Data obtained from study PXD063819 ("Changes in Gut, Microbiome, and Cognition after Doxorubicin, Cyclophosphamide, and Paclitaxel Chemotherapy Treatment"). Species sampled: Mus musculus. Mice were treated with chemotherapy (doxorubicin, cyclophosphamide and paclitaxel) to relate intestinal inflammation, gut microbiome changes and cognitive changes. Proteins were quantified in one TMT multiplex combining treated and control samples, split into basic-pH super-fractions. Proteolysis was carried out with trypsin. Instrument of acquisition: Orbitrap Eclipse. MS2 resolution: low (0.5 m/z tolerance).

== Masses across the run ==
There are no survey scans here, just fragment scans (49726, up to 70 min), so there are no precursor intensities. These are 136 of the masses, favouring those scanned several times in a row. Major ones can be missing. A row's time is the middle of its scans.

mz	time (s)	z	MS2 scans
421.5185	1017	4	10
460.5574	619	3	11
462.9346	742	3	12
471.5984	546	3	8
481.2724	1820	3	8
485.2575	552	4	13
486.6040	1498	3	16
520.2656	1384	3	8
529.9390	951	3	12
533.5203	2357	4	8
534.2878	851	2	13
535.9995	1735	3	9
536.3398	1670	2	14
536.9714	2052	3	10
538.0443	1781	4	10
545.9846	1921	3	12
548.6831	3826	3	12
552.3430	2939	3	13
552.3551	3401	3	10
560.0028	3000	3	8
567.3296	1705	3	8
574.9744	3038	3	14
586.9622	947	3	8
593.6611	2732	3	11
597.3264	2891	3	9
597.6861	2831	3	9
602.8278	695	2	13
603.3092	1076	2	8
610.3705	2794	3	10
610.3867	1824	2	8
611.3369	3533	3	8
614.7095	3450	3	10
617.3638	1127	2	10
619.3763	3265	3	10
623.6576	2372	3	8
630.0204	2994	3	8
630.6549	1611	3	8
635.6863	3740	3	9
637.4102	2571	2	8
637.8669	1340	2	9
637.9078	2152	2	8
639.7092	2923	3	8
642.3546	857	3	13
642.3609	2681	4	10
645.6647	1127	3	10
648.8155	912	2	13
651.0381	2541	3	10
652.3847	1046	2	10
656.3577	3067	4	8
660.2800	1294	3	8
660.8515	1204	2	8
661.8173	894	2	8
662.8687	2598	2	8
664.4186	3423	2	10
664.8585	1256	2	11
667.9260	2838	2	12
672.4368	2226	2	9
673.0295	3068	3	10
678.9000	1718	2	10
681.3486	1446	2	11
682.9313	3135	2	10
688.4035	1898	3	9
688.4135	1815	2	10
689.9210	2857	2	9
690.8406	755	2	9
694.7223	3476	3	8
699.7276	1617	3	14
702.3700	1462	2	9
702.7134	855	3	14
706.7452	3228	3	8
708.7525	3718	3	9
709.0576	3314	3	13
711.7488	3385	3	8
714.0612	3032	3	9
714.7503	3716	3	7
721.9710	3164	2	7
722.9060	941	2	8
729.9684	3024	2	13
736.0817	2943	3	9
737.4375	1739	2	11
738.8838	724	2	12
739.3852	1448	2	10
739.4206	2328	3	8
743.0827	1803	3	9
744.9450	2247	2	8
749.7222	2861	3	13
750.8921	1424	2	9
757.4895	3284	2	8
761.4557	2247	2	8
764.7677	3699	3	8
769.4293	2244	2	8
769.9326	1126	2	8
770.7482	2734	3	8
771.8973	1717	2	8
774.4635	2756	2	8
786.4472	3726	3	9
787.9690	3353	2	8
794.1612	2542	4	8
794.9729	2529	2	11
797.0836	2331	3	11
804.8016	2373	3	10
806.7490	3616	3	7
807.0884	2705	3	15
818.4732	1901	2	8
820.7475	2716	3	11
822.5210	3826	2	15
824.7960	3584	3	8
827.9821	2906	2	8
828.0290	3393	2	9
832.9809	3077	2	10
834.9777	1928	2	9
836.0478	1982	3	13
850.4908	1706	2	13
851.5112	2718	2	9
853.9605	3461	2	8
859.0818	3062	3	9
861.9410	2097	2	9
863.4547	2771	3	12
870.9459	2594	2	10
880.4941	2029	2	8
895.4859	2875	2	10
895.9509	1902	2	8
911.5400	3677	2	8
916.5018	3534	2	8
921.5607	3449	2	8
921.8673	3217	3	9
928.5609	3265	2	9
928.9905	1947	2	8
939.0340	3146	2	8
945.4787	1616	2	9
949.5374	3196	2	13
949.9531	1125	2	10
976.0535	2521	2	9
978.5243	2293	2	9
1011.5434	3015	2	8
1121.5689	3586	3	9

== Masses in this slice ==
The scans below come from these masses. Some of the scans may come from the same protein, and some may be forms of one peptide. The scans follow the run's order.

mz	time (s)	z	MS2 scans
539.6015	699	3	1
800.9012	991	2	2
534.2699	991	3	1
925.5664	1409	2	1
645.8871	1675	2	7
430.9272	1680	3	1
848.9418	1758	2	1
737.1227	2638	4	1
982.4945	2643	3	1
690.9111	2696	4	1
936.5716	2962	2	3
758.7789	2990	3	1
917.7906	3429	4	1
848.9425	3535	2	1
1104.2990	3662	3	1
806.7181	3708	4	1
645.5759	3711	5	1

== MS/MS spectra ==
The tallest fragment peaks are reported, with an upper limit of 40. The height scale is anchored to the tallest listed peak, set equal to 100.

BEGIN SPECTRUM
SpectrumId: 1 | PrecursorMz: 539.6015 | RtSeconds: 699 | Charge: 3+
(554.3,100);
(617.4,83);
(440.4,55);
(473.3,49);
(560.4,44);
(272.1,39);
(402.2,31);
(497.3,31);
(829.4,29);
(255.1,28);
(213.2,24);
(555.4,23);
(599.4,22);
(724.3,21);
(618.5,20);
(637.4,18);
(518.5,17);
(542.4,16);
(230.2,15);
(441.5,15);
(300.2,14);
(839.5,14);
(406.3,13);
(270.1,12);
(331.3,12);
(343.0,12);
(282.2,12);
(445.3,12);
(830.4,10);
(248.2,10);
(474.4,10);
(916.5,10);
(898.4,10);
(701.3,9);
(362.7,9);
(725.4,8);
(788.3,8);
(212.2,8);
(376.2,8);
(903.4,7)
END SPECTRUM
Matched peaks: {"y2": 272.1, "y4": 440.4, "y5": 497.3, "y6": 554.3, "y7": 701.3, "y8": 788.3, "y9": 903.4, "b1": 331.3, "b2": 402.2, "b3": 473.3, "b4": 560.4, "b5": 617.4, "b7": 829.4, "b8": 916.5, "y2-NH3": 255.1, "b4-H2O": 542.4, "b7-H2O++": 406.3, "b8-H2O": 898.4, "a3": 445.3, "b5-H2O or y13-H2O++": 599.4, "y4 isotope": 441.5, "b3 isotope": 474.4, "y6 isotope": 555.4, "b5 isotope": 618.5, "b7 isotope": 830.4}
Potential peptides:
1) (tmt)-TAASGPDSM(ox)GGPAPR	0.99

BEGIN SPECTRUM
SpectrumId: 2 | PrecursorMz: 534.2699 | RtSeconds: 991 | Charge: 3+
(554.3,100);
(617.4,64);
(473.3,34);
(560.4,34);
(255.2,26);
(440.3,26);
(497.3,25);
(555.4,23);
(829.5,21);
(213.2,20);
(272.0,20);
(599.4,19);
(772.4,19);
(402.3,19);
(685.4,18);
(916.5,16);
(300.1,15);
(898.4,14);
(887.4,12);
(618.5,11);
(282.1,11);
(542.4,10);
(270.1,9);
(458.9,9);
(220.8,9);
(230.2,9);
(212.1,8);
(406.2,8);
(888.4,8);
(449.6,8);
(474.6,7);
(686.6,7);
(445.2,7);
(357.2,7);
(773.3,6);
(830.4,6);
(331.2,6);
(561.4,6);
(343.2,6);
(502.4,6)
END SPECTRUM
Compared with scan 1, this peptide measures about 15.99 Da lighter. Shared peaks include scan 1's b4, b5, b7, b8, y2, y4, y5 and y6. Shifted by that mass: scan 1's y7 to 685.4, y8 to 772.4, y9 to 887.4.
Matched peaks: {"y2": 272.0, "y4": 440.3, "y4++": 220.8, "y5": 497.3, "y6": 554.3, "y7": 685.4, "y8": 772.4, "y9": 887.4, "b1": 331.2, "b2": 402.3, "b3": 473.3, "b4": 560.4, "b5": 617.4, "b7": 829.5, "b8": 916.5, "b8++": 458.9, "y2-NH3": 255.2, "b4-H2O": 542.4, "b5-H2O": 599.4, "b7-H2O++": 406.2, "b8-H2O": 898.4, "a3": 445.2, "y6 isotope": 555.4, "b4 isotope": 561.4, "b5 isotope": 618.5, "y7 isotope": 686.6, "y8 isotope": 773.3, "b7 isotope": 830.4, "y9 isotope": 888.4}
Potential peptides:
1) (tmt)-TAASGPDSMGGPAPR	0.99

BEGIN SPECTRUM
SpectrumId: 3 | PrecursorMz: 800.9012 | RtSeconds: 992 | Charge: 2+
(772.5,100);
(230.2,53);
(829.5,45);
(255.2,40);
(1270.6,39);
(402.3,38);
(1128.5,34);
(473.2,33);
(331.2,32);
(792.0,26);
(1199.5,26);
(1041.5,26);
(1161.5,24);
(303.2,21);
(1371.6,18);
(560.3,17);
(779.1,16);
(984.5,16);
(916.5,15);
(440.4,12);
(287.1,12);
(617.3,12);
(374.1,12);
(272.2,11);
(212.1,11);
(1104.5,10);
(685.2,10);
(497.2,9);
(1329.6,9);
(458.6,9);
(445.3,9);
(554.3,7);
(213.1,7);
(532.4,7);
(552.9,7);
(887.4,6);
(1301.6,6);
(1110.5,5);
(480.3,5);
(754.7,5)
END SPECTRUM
Same neutral mass as scan 2, at another charge and at about the same time. Recurring here: that scan's b8, y2, y4, y5, y6, y7, y8 and y9.
Matched peaks: {"y2": 272.2, "y4": 440.4, "y5": 497.2, "y6": 554.3, "y7": 685.2, "y8": 772.5, "y9": 887.4, "y10": 984.5, "y11": 1041.5, "y12": 1128.5, "y13": 1199.5, "y14": 1270.6, "b1": 331.2, "b2": 402.3, "b3": 473.2, "b4": 560.3, "b5": 617.3, "b7": 829.5, "b8": 916.5, "b10": 1104.5, "b11": 1161.5, "b13": 1329.6, "y2-NH3": 255.2, "y5-NH3": 480.3, "y12-H2O": 1110.5, "a1": 303.2, "a2": 374.1, "a3": 445.3, "a4": 532.4, "a13": 1301.6, "parent-H2O++": 792.0}
Potential peptides:
1) (tmt)-TAASGPDSMGGPAPR	0.99

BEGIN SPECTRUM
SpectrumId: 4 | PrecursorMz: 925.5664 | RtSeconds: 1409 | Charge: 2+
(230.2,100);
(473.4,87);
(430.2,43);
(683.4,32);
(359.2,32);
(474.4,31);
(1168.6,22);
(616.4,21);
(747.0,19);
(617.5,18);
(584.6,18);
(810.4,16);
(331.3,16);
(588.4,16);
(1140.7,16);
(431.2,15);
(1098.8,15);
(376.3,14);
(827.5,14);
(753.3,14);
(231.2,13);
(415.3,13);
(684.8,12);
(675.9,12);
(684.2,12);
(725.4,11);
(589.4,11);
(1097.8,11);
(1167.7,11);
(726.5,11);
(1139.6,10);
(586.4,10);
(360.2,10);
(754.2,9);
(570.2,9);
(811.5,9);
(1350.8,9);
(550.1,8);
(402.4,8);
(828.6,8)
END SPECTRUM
Matched peaks: {"y1": 376.3, "y2": 473.4, "y3": 586.4, "y4": 683.4, "y6": 1097.8, "b1": 359.2, "b2": 430.2, "b3": 616.4, "b4": 753.3, "b5": 810.4, "b6": 1167.7, "b6++": 584.6, "a1": 331.3, "a2": 402.4, "a3": 588.4, "a4": 725.4, "b1 isotope": 360.2, "b2 isotope": 431.2, "y2 isotope": 474.4, "y4 isotope": 684.2, "b5 isotope": 811.5}
Potential peptides:
1) (tmt)-EAWHGK(tmt)PLPK(tmt)	0.99

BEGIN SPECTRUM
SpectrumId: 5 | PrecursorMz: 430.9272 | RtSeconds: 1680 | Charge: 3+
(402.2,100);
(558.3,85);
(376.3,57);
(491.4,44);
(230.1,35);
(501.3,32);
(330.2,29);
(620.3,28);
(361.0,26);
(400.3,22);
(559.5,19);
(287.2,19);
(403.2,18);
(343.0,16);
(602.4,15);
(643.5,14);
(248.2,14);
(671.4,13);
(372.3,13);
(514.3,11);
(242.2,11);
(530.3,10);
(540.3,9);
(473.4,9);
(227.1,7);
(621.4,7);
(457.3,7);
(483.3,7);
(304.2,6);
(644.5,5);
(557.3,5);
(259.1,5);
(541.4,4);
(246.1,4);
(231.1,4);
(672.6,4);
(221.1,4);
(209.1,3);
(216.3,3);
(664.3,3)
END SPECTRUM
Matched peaks: {"y1": 376.3, "y2": 491.4, "y3": 620.3, "b1": 287.2, "b2": 400.3, "b3": 501.3, "b4": 558.3, "b5": 671.4, "y3-H2O": 602.4, "b3-H2O": 483.3, "b4-H2O": 540.3, "a1": 259.1, "a2": 372.3, "a3 or y2-H2O": 473.4, "b4-H2O isotope": 541.4, "b4 isotope": 559.5, "y3 isotope": 621.4, "b5 isotope": 672.6}
Potential peptides:
1) (tmt)-GITGIEDK(tmt)	0.99

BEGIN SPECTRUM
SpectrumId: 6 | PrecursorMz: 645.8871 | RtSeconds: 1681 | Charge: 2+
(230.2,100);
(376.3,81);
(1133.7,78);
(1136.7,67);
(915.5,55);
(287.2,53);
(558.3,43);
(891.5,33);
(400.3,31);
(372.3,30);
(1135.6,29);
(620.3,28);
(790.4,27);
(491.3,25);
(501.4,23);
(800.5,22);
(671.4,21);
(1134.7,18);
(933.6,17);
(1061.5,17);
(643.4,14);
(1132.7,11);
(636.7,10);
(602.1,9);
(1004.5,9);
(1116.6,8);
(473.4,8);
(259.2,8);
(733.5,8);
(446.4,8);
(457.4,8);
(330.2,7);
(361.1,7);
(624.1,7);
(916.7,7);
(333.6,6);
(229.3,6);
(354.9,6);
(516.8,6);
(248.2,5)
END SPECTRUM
The same neutral mass as scan 5, in a different charge state and at about the same time. The peaks in common include that scan's b1, b2, b3, b4, b5, y1, y2 and y3.
Matched peaks: {"y1": 376.3, "y2": 491.3, "y3": 620.3, "y4": 733.5, "y5": 790.4, "y6": 891.5, "y6++": 446.4, "y7": 1004.5, "b1": 287.2, "b2": 400.3, "b3": 501.4, "b4": 558.3, "b5": 671.4, "b6": 800.5, "b7": 915.5, "a1": 259.2, "a2": 372.3, "a3": 473.4, "a5": 643.4, "parent-H2O++": 636.7}
Potential peptides:
1) (tmt)-GITGIEDK(tmt)	0.99

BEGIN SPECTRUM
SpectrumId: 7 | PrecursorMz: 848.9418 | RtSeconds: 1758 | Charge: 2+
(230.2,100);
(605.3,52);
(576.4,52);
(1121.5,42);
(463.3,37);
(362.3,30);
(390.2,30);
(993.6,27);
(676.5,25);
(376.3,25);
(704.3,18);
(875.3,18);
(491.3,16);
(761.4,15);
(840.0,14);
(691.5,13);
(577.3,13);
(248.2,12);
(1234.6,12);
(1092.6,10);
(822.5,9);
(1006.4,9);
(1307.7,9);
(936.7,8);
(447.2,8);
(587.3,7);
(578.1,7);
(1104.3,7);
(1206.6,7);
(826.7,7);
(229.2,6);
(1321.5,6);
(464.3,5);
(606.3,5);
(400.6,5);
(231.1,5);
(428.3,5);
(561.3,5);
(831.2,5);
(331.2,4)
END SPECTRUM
Matched peaks: {"y1": 376.3, "y2": 463.3, "y3": 576.4, "y4": 691.5, "y5": 822.5, "y6": 936.7, "y7": 993.6, "y8": 1092.6, "y10": 1307.7, "b1": 390.2, "b2": 491.3, "b3": 605.3, "b4": 704.3, "b5": 761.4, "b6": 875.3, "b7": 1006.4, "b8": 1121.5, "b9": 1234.6, "b10": 1321.5, "b3-H2O": 587.3, "a1": 362.3, "a4": 676.5, "parent-H2O++": 840.0, "y2 isotope": 464.3, "b3 isotope": 606.3}
Potential peptides:
1) (tmt)-C(cam)TNVGNMDLSK(tmt)	0.99

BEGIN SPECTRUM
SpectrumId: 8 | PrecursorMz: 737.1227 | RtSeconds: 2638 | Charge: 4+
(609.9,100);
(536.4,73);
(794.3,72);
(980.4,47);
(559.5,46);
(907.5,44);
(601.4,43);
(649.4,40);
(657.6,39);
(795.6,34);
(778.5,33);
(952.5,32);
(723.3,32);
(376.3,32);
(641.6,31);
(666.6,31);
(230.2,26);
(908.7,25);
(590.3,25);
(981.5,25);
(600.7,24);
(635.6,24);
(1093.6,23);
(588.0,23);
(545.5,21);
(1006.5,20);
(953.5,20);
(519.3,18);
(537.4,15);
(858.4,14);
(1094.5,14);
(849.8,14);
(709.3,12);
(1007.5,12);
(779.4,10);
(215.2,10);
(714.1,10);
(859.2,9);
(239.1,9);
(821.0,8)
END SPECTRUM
Matched peaks: {"y1": 376.3, "y2": 536.4, "y3": 649.4, "y4": 778.5, "y5": 907.5, "y6": 1006.5, "y7": 1093.6, "b3": 590.3, "b5": 794.3, "b6": 980.4, "b7++": 559.5, "b8++": 609.9, "b9++": 666.6, "b10++": 723.3, "b13++": 858.4, "b10-H2O++": 714.1, "b12-H2O++": 821.0, "a4": 709.3, "b2 or y2-NH3": 519.3, "y2 isotope": 537.4, "y4 isotope": 779.4, "b6 isotope": 981.5, "y6 isotope": 1007.5, "y7 isotope": 1094.5}
Potential peptides:
1) (tmt)-C(cam)EAFGWHTIIVDGHSVEELC(cam)K(tmt)	0.99

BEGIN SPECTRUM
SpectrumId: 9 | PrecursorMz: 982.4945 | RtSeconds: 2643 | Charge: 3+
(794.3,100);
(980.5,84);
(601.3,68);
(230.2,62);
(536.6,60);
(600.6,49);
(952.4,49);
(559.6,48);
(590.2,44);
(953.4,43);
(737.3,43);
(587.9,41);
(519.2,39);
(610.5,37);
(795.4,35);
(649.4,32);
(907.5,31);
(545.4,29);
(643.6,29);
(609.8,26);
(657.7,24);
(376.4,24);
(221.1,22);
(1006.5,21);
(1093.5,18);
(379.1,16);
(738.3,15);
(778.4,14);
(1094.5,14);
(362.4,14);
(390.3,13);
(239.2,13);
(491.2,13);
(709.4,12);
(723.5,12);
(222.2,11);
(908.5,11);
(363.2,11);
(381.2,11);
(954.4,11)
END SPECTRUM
Same neutral mass as scan 8, in a different charge state and at about the same time. The peaks in common include that scan's b7++, b8++, y1, y3, y4, y5, y6 and y7.
Matched peaks: {"y1": 376.4, "y3": 649.4, "y4": 778.4, "y5": 907.5, "y6": 1006.5, "y7": 1093.5, "y14+++": 610.5, "b2": 519.2, "b3": 590.2, "b4": 737.3, "b5": 794.3, "b6": 980.5, "b7++": 559.6, "b8++": 609.8, "a2": 491.2, "a4": 709.4, "b4 isotope": 738.3, "b5 isotope": 795.4, "y5 isotope": 908.5, "y7 isotope": 1094.5}
Potential peptides:
1) (tmt)-C(cam)EAFGWHTIIVDGHSVEELC(cam)K(tmt)	0.99

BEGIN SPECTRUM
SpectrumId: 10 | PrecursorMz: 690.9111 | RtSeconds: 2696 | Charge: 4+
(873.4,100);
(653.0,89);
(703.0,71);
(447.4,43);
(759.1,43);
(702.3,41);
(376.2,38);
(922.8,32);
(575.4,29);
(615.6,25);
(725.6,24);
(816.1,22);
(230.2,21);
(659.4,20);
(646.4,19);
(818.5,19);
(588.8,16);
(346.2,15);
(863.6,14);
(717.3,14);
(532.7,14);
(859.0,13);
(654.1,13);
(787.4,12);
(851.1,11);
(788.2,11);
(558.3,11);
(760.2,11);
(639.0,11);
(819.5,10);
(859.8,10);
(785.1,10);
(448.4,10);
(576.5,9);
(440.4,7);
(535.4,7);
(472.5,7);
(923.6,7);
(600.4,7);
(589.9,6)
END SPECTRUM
Matched peaks: {"y1": 376.2, "y2": 447.4, "y3": 575.4, "y4": 646.4, "y5": 717.3, "y6": 818.5, "b3++": 440.4, "b6++": 588.8, "b7++": 653.0, "b8++": 702.3, "b9++": 759.1, "b10++": 787.4, "b11++": 816.1, "b12++": 873.4, "b13++": 922.8, "y2 isotope": 448.4, "y3 isotope": 576.5, "y6 isotope": 819.5}
Potential peptides:
1) (tmt)-EK(tmt)YPSLQVIGGNVVTAAQAK(tmt)	0.99

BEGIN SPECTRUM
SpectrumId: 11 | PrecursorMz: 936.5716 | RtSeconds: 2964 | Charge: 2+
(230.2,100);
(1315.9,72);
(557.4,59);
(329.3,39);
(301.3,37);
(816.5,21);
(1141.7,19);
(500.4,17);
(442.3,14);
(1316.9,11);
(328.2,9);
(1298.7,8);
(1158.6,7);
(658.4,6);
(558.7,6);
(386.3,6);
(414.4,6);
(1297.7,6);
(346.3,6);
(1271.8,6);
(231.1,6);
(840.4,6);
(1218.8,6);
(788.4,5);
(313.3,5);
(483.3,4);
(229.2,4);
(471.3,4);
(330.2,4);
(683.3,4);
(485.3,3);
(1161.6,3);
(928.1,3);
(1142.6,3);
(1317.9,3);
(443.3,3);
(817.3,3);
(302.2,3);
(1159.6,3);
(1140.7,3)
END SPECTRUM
Matched peaks: {"y4": 500.4, "y8": 1218.8, "y9": 1315.9, "y9++": 658.4, "b1": 329.3, "b2": 442.3, "b3": 557.4, "y3-NH3": 386.3, "y4-NH3": 483.3, "y9-H2O": 1297.7, "a1": 301.3, "a2": 414.4, "b2 isotope": 443.3, "y9 isotope": 1316.9}
Potential peptides:
1) (tmt)-VLDPFTIK(tmt)PLDR	0.99

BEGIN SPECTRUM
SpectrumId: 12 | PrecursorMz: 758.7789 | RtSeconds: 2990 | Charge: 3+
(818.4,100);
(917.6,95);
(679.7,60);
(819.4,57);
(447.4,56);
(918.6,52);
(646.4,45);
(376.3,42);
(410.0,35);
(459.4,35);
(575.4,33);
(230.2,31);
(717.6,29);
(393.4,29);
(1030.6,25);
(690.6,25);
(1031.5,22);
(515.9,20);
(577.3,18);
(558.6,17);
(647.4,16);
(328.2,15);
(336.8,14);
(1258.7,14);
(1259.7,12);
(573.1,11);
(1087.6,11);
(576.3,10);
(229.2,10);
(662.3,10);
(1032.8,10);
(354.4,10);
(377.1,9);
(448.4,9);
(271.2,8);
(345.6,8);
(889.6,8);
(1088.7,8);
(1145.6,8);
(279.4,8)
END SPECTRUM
Relative to scan 10, the neutral mass is about 486.30 Da lighter. Recurring here: scan 10's y1, y2, y3, y4 and y5. Moved by the same mass, divided by the ion's charge: scan 10's b9++ to 515.9 (b7++ here), b11++ to 573.1 (b9++ here).
Matched peaks: {"y1": 376.3, "y2": 447.4, "y3": 575.4, "y4": 646.4, "y5": 717.6, "y7": 917.6, "b1": 393.4, "b3": 577.3, "b4": 690.6, "b7": 1030.6, "b7++": 515.9, "b8": 1087.6, "b9++": 573.1, "b10": 1258.7, "y3-H2O++": 279.4, "a6": 889.6, "y6++ or b5++": 410.0, "y7++ or b6++": 459.4, "y12++ or b11++": 679.7, "y6 or b5": 818.4, "y1 isotope": 377.1, "y2 isotope": 448.4, "y3 isotope": 576.3, "y4 isotope": 647.4, "y7 isotope": 918.6, "b8 isotope": 1088.7, "b10 isotope": 1259.7}
Potential peptides:
1) (tmt)-YPSLQVIGGNVVTAAQAK(tmt)	0.99

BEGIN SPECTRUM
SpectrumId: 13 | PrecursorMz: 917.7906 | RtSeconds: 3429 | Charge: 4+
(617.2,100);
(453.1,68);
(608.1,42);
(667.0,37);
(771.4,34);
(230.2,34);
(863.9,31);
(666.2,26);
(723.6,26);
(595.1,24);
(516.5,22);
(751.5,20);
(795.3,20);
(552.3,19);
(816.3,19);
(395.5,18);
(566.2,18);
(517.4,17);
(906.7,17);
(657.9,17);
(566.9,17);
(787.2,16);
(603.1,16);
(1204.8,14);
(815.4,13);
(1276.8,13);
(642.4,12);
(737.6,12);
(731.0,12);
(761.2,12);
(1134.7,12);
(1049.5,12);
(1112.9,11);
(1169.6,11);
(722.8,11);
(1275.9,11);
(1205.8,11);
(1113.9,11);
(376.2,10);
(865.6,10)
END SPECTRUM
Matched peaks: {"y1": 376.2, "y7": 1204.8, "y7++": 603.1, "y8": 1275.9, "y11++": 795.3, "y18++": 1112.9, "y19++": 1169.6, "b3++": 395.5, "b4++": 453.1, "b6++": 566.2, "b7++": 617.2, "b8++": 666.2, "b10++": 751.5, "b11++": 787.2, "b12++": 815.4, "b3-H2O": 771.4, "b14-H2O++ or b23-H2O+++": 906.7, "y7 isotope": 1205.8}
Potential peptides:
1) (tmt)-SK(tmt)DDQVTVIGAGVTLHEALAAAESLK(tmt)K(tmt)	0.99

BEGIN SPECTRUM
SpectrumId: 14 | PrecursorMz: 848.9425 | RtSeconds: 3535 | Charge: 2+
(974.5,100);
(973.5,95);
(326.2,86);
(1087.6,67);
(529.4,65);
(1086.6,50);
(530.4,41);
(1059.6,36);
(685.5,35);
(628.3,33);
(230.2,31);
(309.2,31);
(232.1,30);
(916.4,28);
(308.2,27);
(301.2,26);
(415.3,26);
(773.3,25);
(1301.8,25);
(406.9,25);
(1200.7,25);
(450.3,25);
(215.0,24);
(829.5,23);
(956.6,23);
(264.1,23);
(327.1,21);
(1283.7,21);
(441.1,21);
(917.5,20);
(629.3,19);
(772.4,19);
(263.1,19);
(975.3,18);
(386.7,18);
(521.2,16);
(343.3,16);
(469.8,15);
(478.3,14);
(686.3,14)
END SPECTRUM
Matched peaks: {"y2": 326.2, "b1": 301.2, "b3": 529.4, "b4": 628.3, "b5": 685.5, "b6": 772.4, "b7": 829.5, "b8": 916.4, "b9": 973.5, "b10": 1086.6, "y13 or b12-NH3": 1283.7, "b5 isotope": 686.3, "b8 isotope": 917.5}
Potential peptides:
1) (tmt)-ALDVGSGSGILTAC(cam)F	0.99

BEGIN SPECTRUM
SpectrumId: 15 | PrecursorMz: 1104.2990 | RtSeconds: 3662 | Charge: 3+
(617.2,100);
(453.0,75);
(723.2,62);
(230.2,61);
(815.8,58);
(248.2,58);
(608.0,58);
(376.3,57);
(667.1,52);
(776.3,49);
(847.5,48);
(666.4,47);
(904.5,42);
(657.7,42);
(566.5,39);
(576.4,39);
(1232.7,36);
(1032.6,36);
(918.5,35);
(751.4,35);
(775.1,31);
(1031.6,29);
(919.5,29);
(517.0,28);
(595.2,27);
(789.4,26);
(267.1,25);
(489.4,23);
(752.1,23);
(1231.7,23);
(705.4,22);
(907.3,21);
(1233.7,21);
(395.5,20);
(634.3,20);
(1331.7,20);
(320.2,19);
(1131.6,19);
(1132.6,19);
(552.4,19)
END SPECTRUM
Relative to scan 13, the neutral mass is about 357.26 Da lighter. Recurring here: that scan's b3++, b4++, b6++, b8++, b10++, b12++ and y1. Moved by the same mass: scan 13's y7 to 847.5 (y6 here), y8 to 918.5 (y7 here).
Matched peaks: {"y1": 376.3, "y2": 489.4, "y3": 576.4, "y4": 705.4, "y5": 776.3, "y6": 847.5, "y7": 918.5, "y8": 1031.6, "y10": 1231.7, "b3": 789.4, "b3++": 395.5, "b4": 904.5, "b4++": 453.0, "b5": 1032.6, "b5++": 517.0, "b6": 1131.6, "b6++": 566.5, "b8": 1331.7, "b8++": 666.4, "b9++": 723.2, "b10++": 751.4, "b12++": 815.8, "b7++ or y17-H2O+++": 617.2, "b20++ or b7": 1232.7}
Potential peptides:
1) (tmt)-SK(tmt)DDQVTVIGAGVTLHEALAAAESLK(tmt)	0.99

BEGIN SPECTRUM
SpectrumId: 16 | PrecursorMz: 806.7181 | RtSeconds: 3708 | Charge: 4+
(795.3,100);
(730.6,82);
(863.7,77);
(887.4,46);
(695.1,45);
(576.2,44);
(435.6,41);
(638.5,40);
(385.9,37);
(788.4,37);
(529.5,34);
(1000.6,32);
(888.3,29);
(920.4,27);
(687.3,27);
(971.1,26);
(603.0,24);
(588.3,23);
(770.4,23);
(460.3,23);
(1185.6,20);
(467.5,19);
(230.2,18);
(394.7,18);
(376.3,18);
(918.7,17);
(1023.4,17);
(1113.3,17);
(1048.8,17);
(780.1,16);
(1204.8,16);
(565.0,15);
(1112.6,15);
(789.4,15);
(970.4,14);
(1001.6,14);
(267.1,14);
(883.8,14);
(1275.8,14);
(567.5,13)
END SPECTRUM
Against scan 13, the neutral mass is about 444.29 Da lighter. Recurring here: scan 13's y1, y7, y7++, y8, y11++ and y18++. Moved by the same mass, divided by the ion's charge: scan 13's b7++ to 394.7 (b5++ here), b10++ to 529.5 (b8++ here), b11++ to 565.0 (b9++ here).
Matched peaks: {"y1": 376.3, "y4++": 467.5, "y6++": 567.5, "y7": 1204.8, "y7++": 603.0, "y8": 1275.8, "y8++": 638.5, "y9++": 695.1, "y10++": 730.6, "y11++": 795.3, "y12++": 863.7, "y12+++": 576.2, "y13++": 920.4, "y14++": 970.4, "y16++": 1048.8, "y18++": 1112.6, "y19+++": 780.1, "b2": 460.3, "b3": 588.3, "b4": 687.3, "b5": 788.4, "b5++": 394.7, "b6": 887.4, "b7": 1000.6, "b8++": 529.5, "b9++": 565.0, "b10": 1185.6, "b16++": 918.7, "b5-H2O": 770.4, "b5 isotope": 789.4, "b6 isotope": 888.3, "b7 isotope": 1001.6}
Potential peptides:
1) (tmt)-DDQVTVIGAGVTLHEALAAAESLK(tmt)K(tmt)	0.99

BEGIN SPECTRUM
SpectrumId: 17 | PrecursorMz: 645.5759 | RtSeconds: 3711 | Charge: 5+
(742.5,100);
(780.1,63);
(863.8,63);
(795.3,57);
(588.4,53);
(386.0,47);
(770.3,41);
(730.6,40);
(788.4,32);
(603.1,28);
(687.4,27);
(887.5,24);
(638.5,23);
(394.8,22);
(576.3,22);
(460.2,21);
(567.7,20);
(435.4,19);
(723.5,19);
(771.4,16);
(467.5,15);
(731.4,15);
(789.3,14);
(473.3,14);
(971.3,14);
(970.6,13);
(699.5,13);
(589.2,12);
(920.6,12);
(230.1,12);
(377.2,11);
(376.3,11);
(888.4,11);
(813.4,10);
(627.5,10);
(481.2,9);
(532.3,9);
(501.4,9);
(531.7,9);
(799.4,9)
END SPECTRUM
The same neutral mass as scan 16, at another charge and at about the same time. Recurring here: scan 16's y7++, y8++, y10++, y11++, y12++, y12+++, y14++ and y19+++.
Matched peaks: {"y1": 376.3, "y4++": 467.5, "y6++": 567.7, "y7++": 603.1, "y8++": 638.5, "y10++": 730.6, "y11++": 795.3, "y12++": 863.8, "y12+++": 576.3, "y14++": 970.6, "y16+++": 699.5, "y18+++": 742.5, "y19+++": 780.1, "b2": 460.2, "b3": 588.4, "b4": 687.4, "b5": 788.4, "b6": 887.5, "b5-H2O": 770.3, "b3 isotope": 589.2, "b5 isotope": 789.3, "b6 isotope": 888.4}
Potential peptides:
1) (tmt)-DDQVTVIGAGVTLHEALAAAESLK(tmt)K(tmt)	0.99

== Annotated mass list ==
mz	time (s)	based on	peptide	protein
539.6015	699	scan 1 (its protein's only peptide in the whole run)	(tmt)-TAASGPDSM(ox)GGPAPR	Yif1a (rests on one peptide)
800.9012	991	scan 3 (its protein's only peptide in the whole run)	(tmt)-TAASGPDSMGGPAPR	Yif1a (rests on one peptide)
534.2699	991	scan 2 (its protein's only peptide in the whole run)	(tmt)-TAASGPDSMGGPAPR	Yif1a (rests on one peptide)
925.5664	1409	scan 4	(tmt)-EAWHGK(tmt)PLPK(tmt)	Tkt
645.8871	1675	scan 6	(tmt)-GITGIEDK(tmt)	Tkt
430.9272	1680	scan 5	(tmt)-GITGIEDK(tmt)	Tkt
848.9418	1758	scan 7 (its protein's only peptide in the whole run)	(tmt)-C(cam)TNVGNMDLSK(tmt)	Cldn15 (rests on one peptide)
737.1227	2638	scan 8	(tmt)-C(cam)EAFGWHTIIVDGHSVEELC(cam)K(tmt)	Tkt
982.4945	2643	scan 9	(tmt)-C(cam)EAFGWHTIIVDGHSVEELC(cam)K(tmt)	Tkt
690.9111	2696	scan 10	(tmt)-EK(tmt)YPSLQVIGGNVVTAAQAK(tmt)	Impdh2
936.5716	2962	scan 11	(tmt)-VLDPFTIK(tmt)PLDR	Tkt
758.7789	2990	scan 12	(tmt)-YPSLQVIGGNVVTAAQAK(tmt)	Impdh2
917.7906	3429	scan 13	(tmt)-SK(tmt)DDQVTVIGAGVTLHEALAAAESLK(tmt)K(tmt)	Tkt
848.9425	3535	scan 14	(tmt)-ALDVGSGSGILTAC(cam)F	Pcmt1
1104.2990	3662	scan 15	(tmt)-SK(tmt)DDQVTVIGAGVTLHEALAAAESLK(tmt)	Tkt
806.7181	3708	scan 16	(tmt)-DDQVTVIGAGVTLHEALAAAESLK(tmt)K(tmt)	Tkt
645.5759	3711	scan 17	(tmt)-DDQVTVIGAGVTLHEALAAAESLK(tmt)K(tmt)	Tkt

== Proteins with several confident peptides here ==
- Scans 4, 5, 6, 8, 9, 11, 13, 15, 16 and 17: 7 peptides of Transketolase (Tkt, P40142). These scans cover residues 206-226, 247-264, 498-524 and 531-542 of its 623 residues.
- Scans 10 and 12: 2 peptides of Inosine-5'-monophosphate dehydrogenase 2 (Impdh2, P24547). These scans cover residues 292-311 of its 514 residues.